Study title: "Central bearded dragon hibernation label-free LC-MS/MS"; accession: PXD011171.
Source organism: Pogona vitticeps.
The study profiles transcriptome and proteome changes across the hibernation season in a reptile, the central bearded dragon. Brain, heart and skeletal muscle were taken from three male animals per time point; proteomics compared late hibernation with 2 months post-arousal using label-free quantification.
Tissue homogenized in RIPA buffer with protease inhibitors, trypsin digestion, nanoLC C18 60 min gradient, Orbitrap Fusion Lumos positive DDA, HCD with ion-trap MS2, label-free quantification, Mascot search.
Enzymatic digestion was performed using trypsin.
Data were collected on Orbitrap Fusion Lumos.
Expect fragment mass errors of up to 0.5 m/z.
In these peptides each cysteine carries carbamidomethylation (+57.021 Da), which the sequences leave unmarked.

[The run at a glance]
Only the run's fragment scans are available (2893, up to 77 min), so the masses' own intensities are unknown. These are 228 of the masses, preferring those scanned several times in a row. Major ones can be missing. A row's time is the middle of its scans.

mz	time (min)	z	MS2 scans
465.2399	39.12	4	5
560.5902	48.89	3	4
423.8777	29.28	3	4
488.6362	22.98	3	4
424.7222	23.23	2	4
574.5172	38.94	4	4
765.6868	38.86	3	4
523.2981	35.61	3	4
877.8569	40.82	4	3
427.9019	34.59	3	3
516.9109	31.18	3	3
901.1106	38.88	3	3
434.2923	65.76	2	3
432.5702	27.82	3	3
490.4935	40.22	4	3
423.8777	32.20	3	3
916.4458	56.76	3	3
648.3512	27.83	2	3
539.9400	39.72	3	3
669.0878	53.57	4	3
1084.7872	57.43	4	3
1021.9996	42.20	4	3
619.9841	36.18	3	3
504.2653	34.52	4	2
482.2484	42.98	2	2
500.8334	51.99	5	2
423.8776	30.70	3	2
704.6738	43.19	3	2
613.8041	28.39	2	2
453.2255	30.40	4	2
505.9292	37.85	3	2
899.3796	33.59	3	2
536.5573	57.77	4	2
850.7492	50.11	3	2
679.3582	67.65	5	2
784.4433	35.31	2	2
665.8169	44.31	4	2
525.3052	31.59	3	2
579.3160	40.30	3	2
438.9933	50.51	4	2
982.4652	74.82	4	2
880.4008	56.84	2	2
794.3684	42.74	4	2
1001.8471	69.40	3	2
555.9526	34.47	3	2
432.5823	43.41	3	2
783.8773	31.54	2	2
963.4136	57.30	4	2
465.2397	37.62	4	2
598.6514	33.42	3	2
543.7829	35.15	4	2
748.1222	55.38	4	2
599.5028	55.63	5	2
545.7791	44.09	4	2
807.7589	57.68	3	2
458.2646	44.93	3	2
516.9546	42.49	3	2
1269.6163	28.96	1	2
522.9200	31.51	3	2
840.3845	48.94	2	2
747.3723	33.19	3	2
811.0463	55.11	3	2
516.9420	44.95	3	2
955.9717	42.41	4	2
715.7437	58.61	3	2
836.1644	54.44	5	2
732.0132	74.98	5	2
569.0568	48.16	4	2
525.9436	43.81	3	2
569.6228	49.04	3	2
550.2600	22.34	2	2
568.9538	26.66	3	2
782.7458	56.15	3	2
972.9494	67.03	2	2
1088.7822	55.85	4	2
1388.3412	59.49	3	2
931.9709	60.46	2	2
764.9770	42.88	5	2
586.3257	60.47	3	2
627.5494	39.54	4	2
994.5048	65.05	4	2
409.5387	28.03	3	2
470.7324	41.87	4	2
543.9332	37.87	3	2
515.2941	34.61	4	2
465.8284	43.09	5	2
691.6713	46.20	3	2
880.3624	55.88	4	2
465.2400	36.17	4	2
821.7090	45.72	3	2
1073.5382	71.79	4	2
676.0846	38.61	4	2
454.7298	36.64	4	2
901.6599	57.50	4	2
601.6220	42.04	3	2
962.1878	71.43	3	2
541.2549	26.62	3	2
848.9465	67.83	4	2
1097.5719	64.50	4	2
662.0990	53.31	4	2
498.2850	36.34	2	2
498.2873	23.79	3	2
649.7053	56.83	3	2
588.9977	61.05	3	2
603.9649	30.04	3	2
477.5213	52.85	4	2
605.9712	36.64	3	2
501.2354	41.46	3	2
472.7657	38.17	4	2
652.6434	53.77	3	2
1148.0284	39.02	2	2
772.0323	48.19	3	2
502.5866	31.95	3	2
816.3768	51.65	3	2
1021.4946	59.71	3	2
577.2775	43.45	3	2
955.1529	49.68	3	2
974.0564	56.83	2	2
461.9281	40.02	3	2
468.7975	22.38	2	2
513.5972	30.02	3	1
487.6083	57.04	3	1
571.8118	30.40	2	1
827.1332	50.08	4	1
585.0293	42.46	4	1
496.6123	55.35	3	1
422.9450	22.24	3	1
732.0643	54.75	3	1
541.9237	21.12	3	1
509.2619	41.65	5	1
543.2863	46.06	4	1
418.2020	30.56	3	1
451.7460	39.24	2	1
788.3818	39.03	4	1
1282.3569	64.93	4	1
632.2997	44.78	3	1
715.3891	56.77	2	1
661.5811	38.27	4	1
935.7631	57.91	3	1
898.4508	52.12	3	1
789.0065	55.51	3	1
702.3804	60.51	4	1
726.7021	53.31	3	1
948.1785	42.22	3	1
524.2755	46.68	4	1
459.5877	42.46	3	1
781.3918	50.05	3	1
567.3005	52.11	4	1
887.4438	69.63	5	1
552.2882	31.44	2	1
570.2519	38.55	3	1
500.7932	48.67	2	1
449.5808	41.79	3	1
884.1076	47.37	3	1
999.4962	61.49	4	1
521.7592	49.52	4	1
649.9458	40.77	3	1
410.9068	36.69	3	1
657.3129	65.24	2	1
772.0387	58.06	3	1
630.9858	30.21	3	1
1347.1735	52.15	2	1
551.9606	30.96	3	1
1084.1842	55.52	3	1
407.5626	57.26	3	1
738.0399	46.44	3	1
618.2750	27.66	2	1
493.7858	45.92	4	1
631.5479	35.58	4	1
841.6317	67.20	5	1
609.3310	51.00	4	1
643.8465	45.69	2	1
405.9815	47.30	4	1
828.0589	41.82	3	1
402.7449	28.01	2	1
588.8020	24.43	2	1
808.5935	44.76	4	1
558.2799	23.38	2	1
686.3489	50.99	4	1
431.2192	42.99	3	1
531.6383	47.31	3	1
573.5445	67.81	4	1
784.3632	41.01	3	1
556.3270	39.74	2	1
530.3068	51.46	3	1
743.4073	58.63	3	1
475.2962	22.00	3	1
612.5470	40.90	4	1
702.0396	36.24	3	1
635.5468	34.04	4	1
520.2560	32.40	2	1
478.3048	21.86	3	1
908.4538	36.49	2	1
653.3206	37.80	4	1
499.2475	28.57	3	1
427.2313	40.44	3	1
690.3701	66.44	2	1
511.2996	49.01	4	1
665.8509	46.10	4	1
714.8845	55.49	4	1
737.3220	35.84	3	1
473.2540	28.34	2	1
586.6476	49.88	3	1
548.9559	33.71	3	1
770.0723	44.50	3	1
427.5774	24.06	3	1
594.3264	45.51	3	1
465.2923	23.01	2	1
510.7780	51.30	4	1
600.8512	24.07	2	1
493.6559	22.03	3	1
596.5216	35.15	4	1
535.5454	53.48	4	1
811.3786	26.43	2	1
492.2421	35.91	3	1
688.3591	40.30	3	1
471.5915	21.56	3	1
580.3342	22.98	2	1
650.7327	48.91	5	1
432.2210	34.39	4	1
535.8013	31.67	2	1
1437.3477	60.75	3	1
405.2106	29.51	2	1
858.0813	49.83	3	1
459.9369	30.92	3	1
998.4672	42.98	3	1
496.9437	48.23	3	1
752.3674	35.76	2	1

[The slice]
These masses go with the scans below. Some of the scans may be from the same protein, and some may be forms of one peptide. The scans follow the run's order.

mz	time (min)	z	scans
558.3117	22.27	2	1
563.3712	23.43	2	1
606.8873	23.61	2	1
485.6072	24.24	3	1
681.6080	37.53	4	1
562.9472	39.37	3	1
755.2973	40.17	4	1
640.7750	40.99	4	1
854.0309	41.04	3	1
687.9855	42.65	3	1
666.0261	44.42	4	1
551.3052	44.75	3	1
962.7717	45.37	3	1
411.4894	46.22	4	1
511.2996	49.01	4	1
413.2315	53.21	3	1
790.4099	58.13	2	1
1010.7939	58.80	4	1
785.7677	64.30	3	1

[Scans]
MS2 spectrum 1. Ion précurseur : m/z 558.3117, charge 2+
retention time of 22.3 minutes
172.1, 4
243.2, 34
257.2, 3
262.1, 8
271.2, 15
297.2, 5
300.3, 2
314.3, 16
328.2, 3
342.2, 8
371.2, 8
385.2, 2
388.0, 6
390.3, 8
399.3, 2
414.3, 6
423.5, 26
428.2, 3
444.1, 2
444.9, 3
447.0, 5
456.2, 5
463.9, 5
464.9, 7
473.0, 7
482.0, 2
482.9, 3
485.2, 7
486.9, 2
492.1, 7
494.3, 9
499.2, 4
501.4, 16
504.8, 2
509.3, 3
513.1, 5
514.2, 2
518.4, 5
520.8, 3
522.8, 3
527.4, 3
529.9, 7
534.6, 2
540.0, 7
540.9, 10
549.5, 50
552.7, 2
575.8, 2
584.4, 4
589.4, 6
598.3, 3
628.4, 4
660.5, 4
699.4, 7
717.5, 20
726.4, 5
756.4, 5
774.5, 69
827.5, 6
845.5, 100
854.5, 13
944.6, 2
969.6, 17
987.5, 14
Fragment annotation: 262.1 [y(2) +DK] | 390.3 [y(3) +K] | 518.4 [y(4) +K] | 589.4 [y(5) +A] | 660.5 [y(6) +A] | 717.5 [y(7) +G] | 774.5 [y(8) +G] | 845.5 [y(9) +A] | 423.5 [y(9)++] | 944.6 [y(10) +V] | 529.9 [y(12)++ +GG] | 172.1 [b(3) +GGG] | 271.2 [b(4) +V] | 342.2 [b(5) +A] | 399.3 [b(6) +G] | 456.2 [b(7) +G] | 527.4 [b(8) +A] | 598.3 [b(9) +A] | 726.4 [b(10) +K] | 854.5 [b(11) +K] | 969.6 [b(12) +D] | 699.4 [y(7)-H2O] | 756.4 [y(8)-H2O] | 827.5 [y(9)-H2O] | 509.3 [b(8)-H2O] | 243.2 [a(4)] | 314.3 [a(5)] | 501.4 [y(11)++ or y(4)-NH3] | 549.5 [p-H2O++]
Assignment: GGGVAGGAAKKDK
Probability: 0.99
Protein: Histone H1.10 (H1-10, A0A6J0TZ25)

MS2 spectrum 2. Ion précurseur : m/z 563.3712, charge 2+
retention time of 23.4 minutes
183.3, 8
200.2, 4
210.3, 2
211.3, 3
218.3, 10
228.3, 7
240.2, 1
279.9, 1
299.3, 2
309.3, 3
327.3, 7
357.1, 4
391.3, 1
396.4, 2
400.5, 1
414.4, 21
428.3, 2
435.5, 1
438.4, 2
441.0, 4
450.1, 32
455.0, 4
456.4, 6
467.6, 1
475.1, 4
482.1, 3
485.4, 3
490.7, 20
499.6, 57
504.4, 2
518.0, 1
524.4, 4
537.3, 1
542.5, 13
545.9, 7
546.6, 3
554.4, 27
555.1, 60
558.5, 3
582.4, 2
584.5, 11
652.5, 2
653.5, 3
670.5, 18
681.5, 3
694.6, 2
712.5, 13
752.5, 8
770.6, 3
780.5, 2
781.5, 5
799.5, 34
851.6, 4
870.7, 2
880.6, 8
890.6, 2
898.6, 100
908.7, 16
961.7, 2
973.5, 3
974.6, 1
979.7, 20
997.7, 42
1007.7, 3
Fragment annotation: 218.3 [y(2) +AK] | 414.4 [y(4) +PV] | 542.5 [y(5) +K] | 670.5 [y(6) +K] | 799.5 [y(7) +E] | 898.6 [y(8) +V] | 450.1 [y(8)++] | 997.7 [y(9) +V] | 499.6 [y(9)++] | 228.3 [b(2) +KV] | 327.3 [b(3) +V] | 456.4 [b(4) +E] | 584.5 [b(5) +K] | 712.5 [b(6) +K] | 908.7 [b(8) +PV] | 979.7 [b(9) +A] | 524.4 [y(5)-H2O] | 653.5 [y(6)-NH3] | 210.3 [b(2)-H2O] | 211.3 [b(2)-NH3] | 309.3 [b(3)-H2O] | 890.6 [b(8)-H2O] | 961.7 [b(9)-H2O] | 490.7 [b(9)++ or y(9)-H2O++] | 554.4 [p-H2O++]
Assignment: KVVEKKPVAK
Probability: 0.99
Protein: Histone H1.10 (H1-10, A0A6J0TZ25)

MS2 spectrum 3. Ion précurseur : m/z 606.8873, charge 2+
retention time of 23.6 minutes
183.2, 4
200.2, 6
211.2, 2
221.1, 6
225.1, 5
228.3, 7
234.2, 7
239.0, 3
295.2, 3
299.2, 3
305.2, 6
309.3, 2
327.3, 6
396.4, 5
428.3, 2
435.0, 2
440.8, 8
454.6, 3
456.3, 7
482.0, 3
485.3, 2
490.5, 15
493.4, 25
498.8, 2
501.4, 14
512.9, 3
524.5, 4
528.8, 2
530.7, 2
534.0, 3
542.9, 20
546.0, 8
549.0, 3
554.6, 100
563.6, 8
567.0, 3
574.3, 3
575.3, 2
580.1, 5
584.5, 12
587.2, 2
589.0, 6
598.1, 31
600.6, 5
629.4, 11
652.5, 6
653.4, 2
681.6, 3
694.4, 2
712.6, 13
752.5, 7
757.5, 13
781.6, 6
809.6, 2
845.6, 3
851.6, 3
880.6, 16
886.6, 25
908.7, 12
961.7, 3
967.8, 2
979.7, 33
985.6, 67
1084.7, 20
Fragment annotation: 234.2 [y(2) +SK] | 629.4 [y(6)] | 757.5 [y(7) +K] | 456.3 [b(4)] | 584.5 [b(5) +K] | 681.6 [b(6) +P] | 851.6 [b(8) +VA] | 979.7 [b(9) +K] | 490.5 [b(9)++] | 961.7 [b(9)-H2O] | 428.3 [a(4)] | 752.5 [a(7)] | 598.1 [p-H2O++]
Assignment: VVEKKPVAKSK
Probability: 0.85
Could also be: VVKEKPVAKSK 0.10
Protein: Histone H1.10 (H1-10, A0A6J0TZ25)

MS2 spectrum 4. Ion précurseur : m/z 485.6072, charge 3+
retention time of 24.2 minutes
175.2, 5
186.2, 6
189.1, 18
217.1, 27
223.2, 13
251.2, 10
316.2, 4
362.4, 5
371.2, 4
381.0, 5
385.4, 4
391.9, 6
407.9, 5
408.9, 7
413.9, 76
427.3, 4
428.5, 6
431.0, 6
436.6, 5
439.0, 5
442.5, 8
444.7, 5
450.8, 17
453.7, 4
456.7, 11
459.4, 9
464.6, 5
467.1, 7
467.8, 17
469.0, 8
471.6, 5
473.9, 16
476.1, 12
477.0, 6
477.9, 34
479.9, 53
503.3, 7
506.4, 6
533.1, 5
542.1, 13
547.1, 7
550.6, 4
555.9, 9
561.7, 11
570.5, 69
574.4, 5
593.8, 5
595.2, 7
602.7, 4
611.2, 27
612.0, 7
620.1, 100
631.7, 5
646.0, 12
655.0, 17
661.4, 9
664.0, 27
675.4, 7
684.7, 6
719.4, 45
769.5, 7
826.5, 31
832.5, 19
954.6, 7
Fragment annotation: 362.4 [y(4)] | 459.4 [y(5) +P] | 769.5 [y(8) +PGR] | 385.4 [y(8)++] | 826.5 [y(9) +G] | 954.6 [y(10) +K] | 477.9 [y(10)++] | 542.1 [y(11)++ +K] | 570.5 [y(12)++ +G] | 620.1 [y(13)++ +V] | 456.7 [y(14)+++ +E] | 316.2 [b(3) +SEV] | 251.2 [b(5)++ +GK] | 655.0 [b(14)++] | 646.0 [b(14)-H2O++] | 189.1 [a(2)] | 217.1 [b(2) or y(2)-NH3] | 413.9 [y(9)++ or y(13)+++] | 479.9 [p-H2O+++]
Assignment: SEVGKKGPGRPAGSK
Probability: 0.99
Protein: High mobility group protein B2 (HMGB2, A0ABM5GIR7)

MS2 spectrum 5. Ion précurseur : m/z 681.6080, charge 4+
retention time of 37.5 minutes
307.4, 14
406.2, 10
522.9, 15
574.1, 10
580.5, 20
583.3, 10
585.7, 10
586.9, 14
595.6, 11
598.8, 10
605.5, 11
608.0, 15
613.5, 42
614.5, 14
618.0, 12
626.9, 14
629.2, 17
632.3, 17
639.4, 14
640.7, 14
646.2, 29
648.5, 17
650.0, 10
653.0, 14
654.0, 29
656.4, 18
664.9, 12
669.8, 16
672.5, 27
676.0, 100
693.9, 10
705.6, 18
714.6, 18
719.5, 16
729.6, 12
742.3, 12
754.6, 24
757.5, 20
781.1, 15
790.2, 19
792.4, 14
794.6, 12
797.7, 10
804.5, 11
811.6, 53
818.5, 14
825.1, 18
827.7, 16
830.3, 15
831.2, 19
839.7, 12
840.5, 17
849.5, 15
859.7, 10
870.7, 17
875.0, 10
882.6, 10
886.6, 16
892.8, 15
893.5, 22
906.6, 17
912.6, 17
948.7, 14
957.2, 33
Fragment annotation: 613.5 [y(5)] | 714.6 [y(6) +T] | 811.6 [y(7) +P] | 912.6 [y(8) +T] | 781.1 [y(14)++] | 906.6 [b(17)++] | 957.2 [b(18)++ +T] | 614.5 [y(5) isotope]
Assignment: YAPDKTSTVLSKHSQPATPTPVQNR
Probability: 0.99
Protein: PDZ and LIM domain protein 7 (PDLIM7, A0ABM5FKV2)

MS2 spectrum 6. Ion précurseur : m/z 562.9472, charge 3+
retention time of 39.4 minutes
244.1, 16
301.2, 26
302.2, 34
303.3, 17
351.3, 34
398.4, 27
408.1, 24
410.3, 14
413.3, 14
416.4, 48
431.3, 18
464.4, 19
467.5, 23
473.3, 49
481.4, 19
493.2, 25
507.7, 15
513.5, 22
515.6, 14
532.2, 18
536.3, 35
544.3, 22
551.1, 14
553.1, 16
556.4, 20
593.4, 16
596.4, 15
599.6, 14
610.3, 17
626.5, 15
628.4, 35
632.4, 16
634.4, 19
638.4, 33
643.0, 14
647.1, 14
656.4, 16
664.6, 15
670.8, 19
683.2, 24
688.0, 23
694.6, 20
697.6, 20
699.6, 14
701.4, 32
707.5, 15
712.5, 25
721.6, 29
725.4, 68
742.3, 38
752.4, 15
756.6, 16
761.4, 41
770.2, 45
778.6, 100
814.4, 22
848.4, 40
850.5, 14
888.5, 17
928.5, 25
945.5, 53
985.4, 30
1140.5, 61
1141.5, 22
Fragment annotation: 632.4 [y(5)] | 761.4 [y(6) +E] | 848.4 [y(7) +S] | 945.5 [y(8) +P] | 473.3 [y(8)++] | 416.4 [b(4)] | 628.4 [b(6) +PD] | 742.3 [b(7) +N] | 670.8 [b(12)++] | 721.6 [b(13)++ +T] | 778.6 [b(14)++ +N] | 928.5 [y(8)-NH3] | 610.3 [b(6)-H2O] | 712.5 [b(13)-H2O++]
Assignment: SSKLPDNPSERETNI
Probability: 0.99
Protein: Monocarboxylate transporter 2 (SLC16A7, A0A6J0TS98)

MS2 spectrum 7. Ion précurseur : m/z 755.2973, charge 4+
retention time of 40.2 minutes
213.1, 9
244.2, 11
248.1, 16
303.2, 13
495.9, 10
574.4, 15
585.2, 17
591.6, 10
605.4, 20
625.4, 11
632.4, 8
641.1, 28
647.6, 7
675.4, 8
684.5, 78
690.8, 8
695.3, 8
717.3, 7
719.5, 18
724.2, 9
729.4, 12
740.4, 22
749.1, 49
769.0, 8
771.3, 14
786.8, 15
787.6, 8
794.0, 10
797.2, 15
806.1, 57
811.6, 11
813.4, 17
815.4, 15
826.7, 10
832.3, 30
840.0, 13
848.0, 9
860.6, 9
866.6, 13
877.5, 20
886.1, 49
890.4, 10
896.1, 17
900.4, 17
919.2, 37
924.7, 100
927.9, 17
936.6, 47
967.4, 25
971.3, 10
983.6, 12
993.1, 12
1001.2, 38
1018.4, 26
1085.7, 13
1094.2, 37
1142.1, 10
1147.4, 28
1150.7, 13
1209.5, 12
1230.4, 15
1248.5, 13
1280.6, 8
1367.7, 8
Fragment annotation: 303.2 [y(3) +AGR] | 967.4 [y(8)] | 1209.5 [y(10) +NQ] | 605.4 [y(10)++] | 1280.6 [y(11) +A] | 1367.7 [y(12) +S] | 684.5 [y(12)++] | 749.1 [y(13)++ +E] | 806.1 [y(14)++ +N] | 886.1 [y(15)++ +C] | 936.6 [y(16)++ +T] | 1001.2 [y(17)++ +E] | 1094.2 [y(18)++ +W] | 1150.7 [y(19)++ +L] | 866.6 [y(21)+++ +CH] | 924.7 [y(23)+++ +SS] | 248.1 [b(2) +SC] | 832.3 [b(7)] | 1018.4 [b(8) +W] | 1147.4 [b(9) +E] | 574.4 [b(9)++] | 1248.5 [b(10) +T] | 675.4 [y(12)-H2O++] | 1230.4 [b(10)-H2O]
Assignment: SCSSCHLWETCNESANQCTCKDAGR
Probability: 0.99
Protein: Complement component C7 (C7, A0ABM5FU20)

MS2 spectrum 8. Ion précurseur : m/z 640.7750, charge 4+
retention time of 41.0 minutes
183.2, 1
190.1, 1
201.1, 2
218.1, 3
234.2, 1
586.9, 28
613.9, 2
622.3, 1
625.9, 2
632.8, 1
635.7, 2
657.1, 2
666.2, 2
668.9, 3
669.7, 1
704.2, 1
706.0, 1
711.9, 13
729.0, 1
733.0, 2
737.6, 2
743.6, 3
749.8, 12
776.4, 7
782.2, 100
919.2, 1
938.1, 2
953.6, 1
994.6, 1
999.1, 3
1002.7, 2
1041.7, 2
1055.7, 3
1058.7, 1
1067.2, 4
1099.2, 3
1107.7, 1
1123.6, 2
Fragment annotation: 625.9 [y(16)+++] | 668.9 [y(17)+++ +E] | 1067.2 [y(18)++ +E] | 711.9 [y(18)+++] | 218.1 [b(2) +GC]
Assignment: GCPLEEGCGDRFRCSSGQCISK
Probability: 0.90
Protein: Complement component C7 (C7, A0ABM5FU20)

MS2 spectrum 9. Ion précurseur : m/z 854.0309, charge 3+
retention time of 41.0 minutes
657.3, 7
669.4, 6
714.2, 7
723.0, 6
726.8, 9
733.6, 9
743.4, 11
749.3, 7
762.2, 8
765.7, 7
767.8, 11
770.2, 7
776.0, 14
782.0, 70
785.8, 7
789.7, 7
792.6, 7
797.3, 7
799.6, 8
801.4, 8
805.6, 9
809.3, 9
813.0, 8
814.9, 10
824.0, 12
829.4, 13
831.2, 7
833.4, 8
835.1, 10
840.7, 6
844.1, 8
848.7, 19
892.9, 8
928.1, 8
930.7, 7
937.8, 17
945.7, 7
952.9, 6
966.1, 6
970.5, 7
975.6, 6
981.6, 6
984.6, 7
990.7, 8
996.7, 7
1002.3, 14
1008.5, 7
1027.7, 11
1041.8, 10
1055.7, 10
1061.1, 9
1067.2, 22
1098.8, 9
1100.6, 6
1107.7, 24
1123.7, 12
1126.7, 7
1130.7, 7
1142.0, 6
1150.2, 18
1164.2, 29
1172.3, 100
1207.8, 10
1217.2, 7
Fragment annotation: 801.4 [y(13)++] | 937.8 [y(16)++ +GCG] | 1067.2 [y(18)++ +EE] | 1123.7 [y(19)++ +L] | 1172.3 [y(20)++ +P] | 782.0 [y(20)+++] | 767.8 [b(13)++] | 1027.7 [b(18)++] | 1107.7 [b(19)++ +C] | 1164.2 [b(20)++ +I] | 1207.8 [b(21)++ +S] | 805.6 [b(21)+++] | 1008.5 [y(9)-H2O] | 743.4 [y(12)++ or b(7)]
Assignment: GCPLEEGCGDRFRCSSGQCISK
Probability: 0.99
Protein: Complement component C7 (C7, A0ABM5FU20)

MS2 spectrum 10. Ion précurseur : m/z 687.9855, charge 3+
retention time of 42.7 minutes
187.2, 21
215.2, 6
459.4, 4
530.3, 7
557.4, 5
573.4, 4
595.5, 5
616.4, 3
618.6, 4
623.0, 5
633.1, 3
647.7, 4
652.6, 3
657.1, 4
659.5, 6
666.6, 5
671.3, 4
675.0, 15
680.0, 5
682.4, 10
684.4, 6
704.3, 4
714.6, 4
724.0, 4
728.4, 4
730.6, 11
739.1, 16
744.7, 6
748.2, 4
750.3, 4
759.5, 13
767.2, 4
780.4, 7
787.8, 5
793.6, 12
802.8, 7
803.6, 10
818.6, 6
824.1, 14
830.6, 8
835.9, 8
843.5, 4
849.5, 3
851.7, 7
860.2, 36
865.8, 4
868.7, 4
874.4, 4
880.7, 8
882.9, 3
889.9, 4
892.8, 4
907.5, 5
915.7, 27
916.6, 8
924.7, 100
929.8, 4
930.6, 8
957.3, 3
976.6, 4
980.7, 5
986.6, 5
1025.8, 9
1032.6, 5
Fragment annotation: 459.4 [y(3) +HFR] | 728.4 [y(5) +LR] | 675.0 [y(10)++] | 739.1 [y(11)++ +Q] | 860.2 [y(13)++ +NQ] | 924.7 [y(14)++ +E] | 215.2 [b(2) +TI] | 874.4 [b(7)] | 793.6 [b(13)-H2O++] | 187.2 [a(2)] | 915.7 [y(14)-H2O++ or y(14)-NH3++] | 682.4 [p-H2O+++]
Assignment: TIENQQCESDELRHFR
Probability: 0.98
Protein: Complement component C7 (C7, A0ABM5FU20)

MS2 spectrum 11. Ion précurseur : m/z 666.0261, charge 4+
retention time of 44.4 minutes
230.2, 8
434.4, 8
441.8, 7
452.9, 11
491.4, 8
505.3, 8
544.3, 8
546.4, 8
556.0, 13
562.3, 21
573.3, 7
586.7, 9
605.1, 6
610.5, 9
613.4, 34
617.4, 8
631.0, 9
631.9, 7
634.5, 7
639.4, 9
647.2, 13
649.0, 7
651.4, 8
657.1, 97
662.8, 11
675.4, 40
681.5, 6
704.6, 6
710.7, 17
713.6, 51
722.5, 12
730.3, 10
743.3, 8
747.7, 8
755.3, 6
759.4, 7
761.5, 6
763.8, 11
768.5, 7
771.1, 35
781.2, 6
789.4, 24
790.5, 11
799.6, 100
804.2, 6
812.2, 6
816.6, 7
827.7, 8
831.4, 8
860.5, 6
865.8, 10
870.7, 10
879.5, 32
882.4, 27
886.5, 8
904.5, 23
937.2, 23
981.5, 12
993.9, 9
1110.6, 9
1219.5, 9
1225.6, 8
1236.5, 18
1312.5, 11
Fragment annotation: 434.4 [y(3) +VCR] | 722.5 [y(5) +CK] | 882.4 [y(6) +C] | 441.8 [y(6)++] | 981.5 [y(7) +V] | 491.4 [y(7)++] | 1110.6 [y(8) +E] | 556.0 [y(8)++] | 1225.6 [y(9) +D] | 613.4 [y(9)++] | 1312.5 [y(10) +S] | 713.6 [y(11)++ +L] | 771.1 [y(12)++ +D] | 799.6 [y(13)++ +G] | 879.5 [y(14)++ +C] | 586.7 [y(14)+++] | 937.2 [y(15)++ +D] | 993.9 [y(16)++ +N] | 230.2 [b(2) +KT] | 505.3 [b(4) +CD] | 789.4 [b(7) +GIN] | 904.5 [b(8) +D] | 452.9 [b(8)++] | 1236.5 [b(11) +CGD] | 886.5 [b(8)-H2O] | 1219.5 [b(11)-NH3] | 761.5 [a(7)] | 562.3 [b(5) or y(4)] | 657.1 [y(10)++ or y(16)-H2O+++] | 675.4 [b(6) or b(12)++] | 790.5 [b(7) isotope]
Assignment: KTCDGINDCGDLSDEVCCKVCR
Probability: 0.99
Protein: Complement factor I (CFI, A0ABM5GJT7)

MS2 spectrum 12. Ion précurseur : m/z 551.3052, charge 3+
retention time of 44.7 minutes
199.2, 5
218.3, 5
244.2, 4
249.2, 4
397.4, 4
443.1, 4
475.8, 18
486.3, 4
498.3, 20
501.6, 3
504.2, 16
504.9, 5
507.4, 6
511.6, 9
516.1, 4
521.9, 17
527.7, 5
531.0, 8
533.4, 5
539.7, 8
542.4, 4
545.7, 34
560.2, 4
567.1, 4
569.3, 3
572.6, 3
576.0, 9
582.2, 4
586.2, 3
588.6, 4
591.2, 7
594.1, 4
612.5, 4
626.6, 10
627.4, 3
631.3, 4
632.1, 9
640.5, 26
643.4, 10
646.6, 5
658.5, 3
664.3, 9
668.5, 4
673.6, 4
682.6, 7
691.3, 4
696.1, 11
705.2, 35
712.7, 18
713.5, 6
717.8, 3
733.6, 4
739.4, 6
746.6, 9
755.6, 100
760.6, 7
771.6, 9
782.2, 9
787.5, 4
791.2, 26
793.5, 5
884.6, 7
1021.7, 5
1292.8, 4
Fragment annotation: 218.3 [y(2) +AK] | 572.6 [y(5) +QLL] | 643.4 [y(6) +A] | 771.6 [y(7) +K] | 884.6 [y(8) +L] | 443.1 [y(8)++] | 1021.7 [y(9) +H] | 511.6 [y(9)++] | 576.0 [y(10)++ +E] | 640.5 [y(11)++ +E] | 705.2 [y(12)++ +E] | 755.6 [y(13)++ +T] | 504.2 [y(13)+++] | 791.2 [y(14)++ +A] | 244.2 [b(3) +AAT] | 631.3 [b(6) +EEE] | 717.8 [b(13)++] | 696.1 [y(12)-H2O++] | 746.6 [y(13)-H2O++] | 782.2 [y(14)-H2O++] | 498.3 [y(13)-H2O+++ or y(13)-NH3+++] | 545.7 [p-H2O+++]
Assignment: AATEEEHLKAQLLAK
Probability: 0.99
Protein: MICOS complex subunit MIC19 isoform X1 (CHCHD3, A0A6J0UCK6)

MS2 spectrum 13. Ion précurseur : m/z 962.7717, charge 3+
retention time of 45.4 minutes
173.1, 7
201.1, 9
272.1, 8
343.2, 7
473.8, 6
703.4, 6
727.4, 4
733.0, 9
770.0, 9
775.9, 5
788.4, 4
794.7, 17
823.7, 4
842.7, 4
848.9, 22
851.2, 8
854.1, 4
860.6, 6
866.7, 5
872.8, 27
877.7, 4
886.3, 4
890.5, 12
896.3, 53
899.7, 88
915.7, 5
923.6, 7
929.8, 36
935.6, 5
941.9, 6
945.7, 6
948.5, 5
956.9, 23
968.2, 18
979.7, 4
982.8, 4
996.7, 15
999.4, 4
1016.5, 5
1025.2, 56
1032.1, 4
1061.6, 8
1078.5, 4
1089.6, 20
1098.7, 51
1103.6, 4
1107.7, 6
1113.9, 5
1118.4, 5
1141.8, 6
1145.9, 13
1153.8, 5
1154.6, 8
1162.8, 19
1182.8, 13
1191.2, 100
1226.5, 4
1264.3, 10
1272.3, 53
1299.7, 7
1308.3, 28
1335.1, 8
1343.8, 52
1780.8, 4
Fragment annotation: 703.4 [y(6)] | 473.8 [y(8)++ +SR] | 727.4 [y(13)++] | 851.2 [y(15)++ +CS] | 899.7 [y(16)++ +P] | 968.2 [y(17)++ +H] | 996.7 [y(18)++ +G] | 1025.2 [y(19)++ +G] | 1098.7 [y(20)++ +F] | 733.0 [y(20)+++] | 1162.8 [y(21)++ +Q] | 1191.2 [y(22)++ +G] | 794.7 [y(22)+++] | 1272.3 [y(23)++ +Y] | 848.9 [y(23)+++] | 1308.3 [y(24)++ +A] | 872.8 [y(24)+++] | 1343.8 [y(25)++ +A] | 896.3 [y(25)+++] | 201.1 [b(2) +TV] | 272.1 [b(3) +A] | 343.2 [b(4) +A] | 1780.8 [y(16)-NH3] | 173.1 [a(2)] | 1061.6 [a(11)] | 1089.6 [b(11) or y(20)-H2O++] | 956.9 [p-H2O+++]
Assignment: TVAAYGQFGGHPCSGSSFESRPCVATR
Probability: 0.99
Protein: Complement component C7 (C7, A0ABM5FU20)

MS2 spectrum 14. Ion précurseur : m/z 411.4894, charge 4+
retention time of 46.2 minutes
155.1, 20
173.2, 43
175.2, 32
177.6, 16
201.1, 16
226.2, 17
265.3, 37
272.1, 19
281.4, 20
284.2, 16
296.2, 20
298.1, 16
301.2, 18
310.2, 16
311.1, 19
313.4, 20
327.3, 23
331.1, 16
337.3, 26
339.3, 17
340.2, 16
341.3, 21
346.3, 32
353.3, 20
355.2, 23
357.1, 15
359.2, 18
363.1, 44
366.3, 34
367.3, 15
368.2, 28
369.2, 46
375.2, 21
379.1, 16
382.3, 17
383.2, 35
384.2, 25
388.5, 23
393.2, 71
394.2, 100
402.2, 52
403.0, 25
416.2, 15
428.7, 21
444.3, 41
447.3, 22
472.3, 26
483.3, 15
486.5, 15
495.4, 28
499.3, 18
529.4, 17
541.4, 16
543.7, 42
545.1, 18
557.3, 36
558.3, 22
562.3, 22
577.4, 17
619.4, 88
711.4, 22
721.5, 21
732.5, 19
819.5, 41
Fragment annotation: 346.3 [y(3) +AKK] | 447.3 [y(4) +T] | 562.3 [y(5) +D] | 619.4 [y(6) +G] | 310.2 [y(6)++] | 732.5 [y(7) +I] | 819.5 [y(8) +S] | 495.4 [y(10)++ +GL] | 543.7 [y(11)++ +P] | 363.1 [y(11)+++] | 444.3 [b(4)] | 557.3 [b(5) +I] | 711.4 [b(7) +PG] | 541.4 [b(11)++] | 301.2 [a(3)] | 529.4 [a(5)]
Assignment: IKSDIPGLSIGDTAKK
Probability: 0.99
Protein: High mobility group protein B2 (HMGB2, A0ABM5GIR7)

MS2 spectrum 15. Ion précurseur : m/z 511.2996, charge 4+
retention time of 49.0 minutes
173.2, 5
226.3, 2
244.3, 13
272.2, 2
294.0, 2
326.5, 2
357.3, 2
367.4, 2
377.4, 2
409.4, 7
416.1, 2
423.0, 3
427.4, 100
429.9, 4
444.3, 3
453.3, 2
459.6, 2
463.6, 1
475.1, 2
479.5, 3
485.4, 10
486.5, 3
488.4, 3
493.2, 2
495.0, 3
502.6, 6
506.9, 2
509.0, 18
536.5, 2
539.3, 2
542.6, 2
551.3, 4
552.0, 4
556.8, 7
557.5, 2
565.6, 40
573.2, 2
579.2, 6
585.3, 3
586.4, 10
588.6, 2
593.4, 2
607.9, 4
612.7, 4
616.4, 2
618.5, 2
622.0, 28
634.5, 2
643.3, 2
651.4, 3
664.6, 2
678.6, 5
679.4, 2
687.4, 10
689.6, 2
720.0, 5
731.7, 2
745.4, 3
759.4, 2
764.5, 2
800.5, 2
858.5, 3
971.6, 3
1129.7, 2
Fragment annotation: 244.3 [y(2) +PK] | 485.4 [y(5) +GAI] | 586.4 [y(6) +T] | 687.4 [y(7) +T] | 173.2 [b(2) +TA] | 272.2 [b(3) +V] | 444.3 [b(8)++] | 509.0 [b(9)++ +E] | 1129.7 [b(10) +L] | 565.6 [b(10)++] | 622.0 [b(11)++ +L] | 678.6 [b(12)++ +I] | 226.3 [y(2)-H2O] | 720.0 [b(13)-H2O++] | 486.5 [y(5) isotope]
Assignment: TAVPRPHQELLITTGAIPK
Probability: 0.99
Protein: Synaptopodin-2 isoform X1 (SYNPO2, A0A6J0SQE1)

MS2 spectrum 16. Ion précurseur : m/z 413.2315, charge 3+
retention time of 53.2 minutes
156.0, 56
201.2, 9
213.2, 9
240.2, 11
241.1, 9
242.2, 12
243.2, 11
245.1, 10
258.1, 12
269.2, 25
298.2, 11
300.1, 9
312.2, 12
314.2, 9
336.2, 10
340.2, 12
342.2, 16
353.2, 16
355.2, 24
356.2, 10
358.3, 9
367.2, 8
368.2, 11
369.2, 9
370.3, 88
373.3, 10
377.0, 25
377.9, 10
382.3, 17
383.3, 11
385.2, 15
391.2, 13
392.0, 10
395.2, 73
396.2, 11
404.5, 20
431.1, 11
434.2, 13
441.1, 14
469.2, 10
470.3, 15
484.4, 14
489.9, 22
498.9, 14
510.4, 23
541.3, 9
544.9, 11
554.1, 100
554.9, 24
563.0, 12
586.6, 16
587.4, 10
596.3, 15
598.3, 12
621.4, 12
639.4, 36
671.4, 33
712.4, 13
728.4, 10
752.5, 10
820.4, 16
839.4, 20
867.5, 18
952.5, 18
Fragment annotation: 156.0 [y(1) +H] | 269.2 [y(2) +L] | 382.3 [y(3) +L] | 510.4 [y(4) +K] | 639.4 [y(5) +E] | 752.5 [y(6) +I] | 377.0 [y(6)++] | 867.5 [y(7) +D] | 434.2 [y(7)++] | 498.9 [y(8)++ +E] | 563.0 [y(9)++ +Q] | 242.2 [b(2) +IQ] | 300.1 [b(5)++ +EDI] | 728.4 [b(6) +E] | 353.2 [b(3)-H2O] | 469.2 [b(4)-NH3]
Assignment: IQEDIEKLLH
Probability: 0.99
Protein: Glutathione peroxidase (GPX1, A0A6J0T952)

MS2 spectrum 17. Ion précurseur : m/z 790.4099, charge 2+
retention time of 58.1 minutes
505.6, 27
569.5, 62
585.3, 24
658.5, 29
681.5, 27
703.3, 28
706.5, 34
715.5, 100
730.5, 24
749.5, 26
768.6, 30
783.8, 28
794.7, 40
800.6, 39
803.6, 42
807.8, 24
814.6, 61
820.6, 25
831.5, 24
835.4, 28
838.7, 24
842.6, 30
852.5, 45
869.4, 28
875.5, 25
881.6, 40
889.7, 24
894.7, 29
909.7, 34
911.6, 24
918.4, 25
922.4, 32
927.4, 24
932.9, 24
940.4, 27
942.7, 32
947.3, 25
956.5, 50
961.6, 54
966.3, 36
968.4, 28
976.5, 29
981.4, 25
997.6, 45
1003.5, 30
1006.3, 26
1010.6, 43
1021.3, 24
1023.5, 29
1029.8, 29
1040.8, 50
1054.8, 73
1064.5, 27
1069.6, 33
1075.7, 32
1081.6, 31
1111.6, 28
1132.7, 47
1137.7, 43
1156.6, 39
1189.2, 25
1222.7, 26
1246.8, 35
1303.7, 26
Fragment annotation: 658.5 [y(6)] | 715.5 [y(7) +G] | 814.6 [y(8) +V] | 961.6 [y(9) +F] | 1075.7 [y(10) +N] | 1132.7 [y(11) +G] | 1246.8 [y(12) +N] | 922.4 [b(9)]
Assignment: GFENGNFVGPTILSK
Probability: 0.98
Protein: methylmalonate-semialdehyde dehydrogenase (CoA acylating) (ALDH6A1, A0A6J0UXF8)

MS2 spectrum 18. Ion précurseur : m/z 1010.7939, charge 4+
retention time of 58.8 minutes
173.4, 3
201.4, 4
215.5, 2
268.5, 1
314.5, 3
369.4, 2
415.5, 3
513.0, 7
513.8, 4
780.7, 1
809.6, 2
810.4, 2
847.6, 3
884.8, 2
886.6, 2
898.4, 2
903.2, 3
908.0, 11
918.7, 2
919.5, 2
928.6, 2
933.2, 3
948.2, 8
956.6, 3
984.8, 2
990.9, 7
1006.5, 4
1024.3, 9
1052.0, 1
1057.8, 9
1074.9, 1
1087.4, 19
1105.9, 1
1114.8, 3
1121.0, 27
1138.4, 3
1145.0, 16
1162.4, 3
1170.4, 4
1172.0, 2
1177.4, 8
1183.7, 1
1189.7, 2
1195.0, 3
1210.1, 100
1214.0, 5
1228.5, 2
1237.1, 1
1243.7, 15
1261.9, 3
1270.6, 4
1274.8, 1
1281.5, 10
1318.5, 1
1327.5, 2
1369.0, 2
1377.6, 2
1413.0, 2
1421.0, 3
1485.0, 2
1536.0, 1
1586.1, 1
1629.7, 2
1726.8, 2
Fragment annotation: 513.0 [y(9)++] | 1170.4 [y(21)++] | 1214.0 [y(22)++ +S] | 1377.6 [y(25)++ +TLL] | 1421.0 [y(26)++ +S] | 1024.3 [y(28)+++ +TQ] | 1057.8 [y(29)+++ +T]
Assignment: TVLTPVATSTTQSTLLSPTESTEQIASRDERIAVPAIR
Probability: 0.90
Protein: Synaptopodin-2 isoform X1 (SYNPO2, A0A6J0SQE1)

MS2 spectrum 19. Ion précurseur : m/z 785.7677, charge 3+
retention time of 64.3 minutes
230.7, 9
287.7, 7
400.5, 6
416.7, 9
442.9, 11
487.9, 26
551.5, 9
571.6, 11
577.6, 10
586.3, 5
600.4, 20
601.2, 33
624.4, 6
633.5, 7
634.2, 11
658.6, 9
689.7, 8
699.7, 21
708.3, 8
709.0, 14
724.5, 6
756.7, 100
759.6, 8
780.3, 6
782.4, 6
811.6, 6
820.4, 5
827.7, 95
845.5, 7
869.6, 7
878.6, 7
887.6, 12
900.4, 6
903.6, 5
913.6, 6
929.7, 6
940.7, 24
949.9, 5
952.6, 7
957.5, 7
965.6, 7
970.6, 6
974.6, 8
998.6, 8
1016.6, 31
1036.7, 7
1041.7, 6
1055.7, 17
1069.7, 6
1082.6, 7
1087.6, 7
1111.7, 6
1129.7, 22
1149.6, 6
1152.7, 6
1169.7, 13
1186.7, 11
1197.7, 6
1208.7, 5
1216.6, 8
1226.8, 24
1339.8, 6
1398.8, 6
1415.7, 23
Fragment annotation: 416.7 [y(3) +LQR] | 600.4 [y(5) +IA] | 756.7 [y(7) +GV] | 827.7 [y(8) +A] | 940.7 [y(9) +L] | 1055.7 [y(10) +D] | 1169.7 [y(11) +N] | 1226.8 [y(12) +G] | 1339.8 [y(13) +L] | 571.6 [b(5)] | 658.6 [b(6) +S] | 759.6 [b(7) +T] | 887.6 [b(8) +Q] | 1016.6 [b(9) +E] | 1129.7 [b(10) +L] | 1186.7 [b(11) +G] | 1415.7 [b(13) +ND] | 708.3 [b(13)++] | 878.6 [b(17)++] | 970.6 [b(19)++ +IA] | 1208.7 [y(12)-H2O] | 998.6 [b(9)-H2O] | 1111.7 [b(10)-H2O] | 1398.8 [b(13)-NH3] | 699.7 [y(6) or b(13)-H2O++]
Assignment: TKVIESTQELGNDLAGVIALQR
Probability: 0.99
Protein: Spectrin beta chain (SPTBN1, A0ABM5FDW6)

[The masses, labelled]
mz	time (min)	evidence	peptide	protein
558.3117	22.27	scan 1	GGGVAGGAAKKDK	H1-10
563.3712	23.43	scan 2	KVVEKKPVAK	H1-10
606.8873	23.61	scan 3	VVEKKPVAKSK	H1-10
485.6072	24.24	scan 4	SEVGKKGPGRPAGSK	HMGB2
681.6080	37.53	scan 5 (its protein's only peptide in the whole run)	YAPDKTSTVLSKHSQPATPTPVQNR	PDLIM7 (rests on one peptide)
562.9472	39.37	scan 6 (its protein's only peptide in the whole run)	SSKLPDNPSERETNI	SLC16A7 (rests on one peptide)
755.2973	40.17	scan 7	SCSSCHLWETCNESANQCTCKDAGR	Complement component C7 (A0ABM5FU20)
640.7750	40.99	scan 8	GCPLEEGCGDRFRCSSGQCISK	Complement component C7 (A0ABM5FU20)
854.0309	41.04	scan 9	GCPLEEGCGDRFRCSSGQCISK	Complement component C7 (A0ABM5FU20)
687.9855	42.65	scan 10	TIENQQCESDELRHFR	Complement component C7 (A0ABM5FU20)
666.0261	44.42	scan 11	KTCDGINDCGDLSDEVCCKVCR	CFI
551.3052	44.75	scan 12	AATEEEHLKAQLLAK	CHCHD3
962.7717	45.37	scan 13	TVAAYGQFGGHPCSGSSFESRPCVATR	Complement component C7 (A0ABM5FU20)
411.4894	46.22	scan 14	IKSDIPGLSIGDTAKK	HMGB2
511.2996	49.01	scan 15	TAVPRPHQELLITTGAIPK	SYNPO2
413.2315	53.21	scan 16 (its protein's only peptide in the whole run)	IQEDIEKLLH	GPX1 (rests on one peptide)
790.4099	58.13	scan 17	GFENGNFVGPTILSK	ALDH6A1
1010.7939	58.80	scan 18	TVLTPVATSTTQSTLLSPTESTEQIASRDERIAVPAIR	SYNPO2
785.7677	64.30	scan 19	TKVIESTQELGNDLAGVIALQR	SPTBN1

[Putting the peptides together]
- Scans 1, 2 and 3: 3 peptides of Histone H1.10 (H1-10, A0A6J0TZ25). These scans cover residues 169-180 and 190-202 of its 234 residues.
- Scans 4 and 14: 2 peptides of High mobility group protein B2 (HMGB2, A0ABM5GIR7). These scans cover residues 112-127 and 167-181 of its 209 residues.
- Scans 7, 8, 9, 10 and 13: 4 peptides of Complement component C7 (C7, A0ABM5FU20). These scans cover residues 51-99, 530-545 and 766-790 of its 840 residues.
- Scans 15 and 18: 2 peptides of Synaptopodin-2 isoform X1 (SYNPO2, A0A6J0SQE1). These scans cover residues 122-140 and 651-688 of its 1282 residues.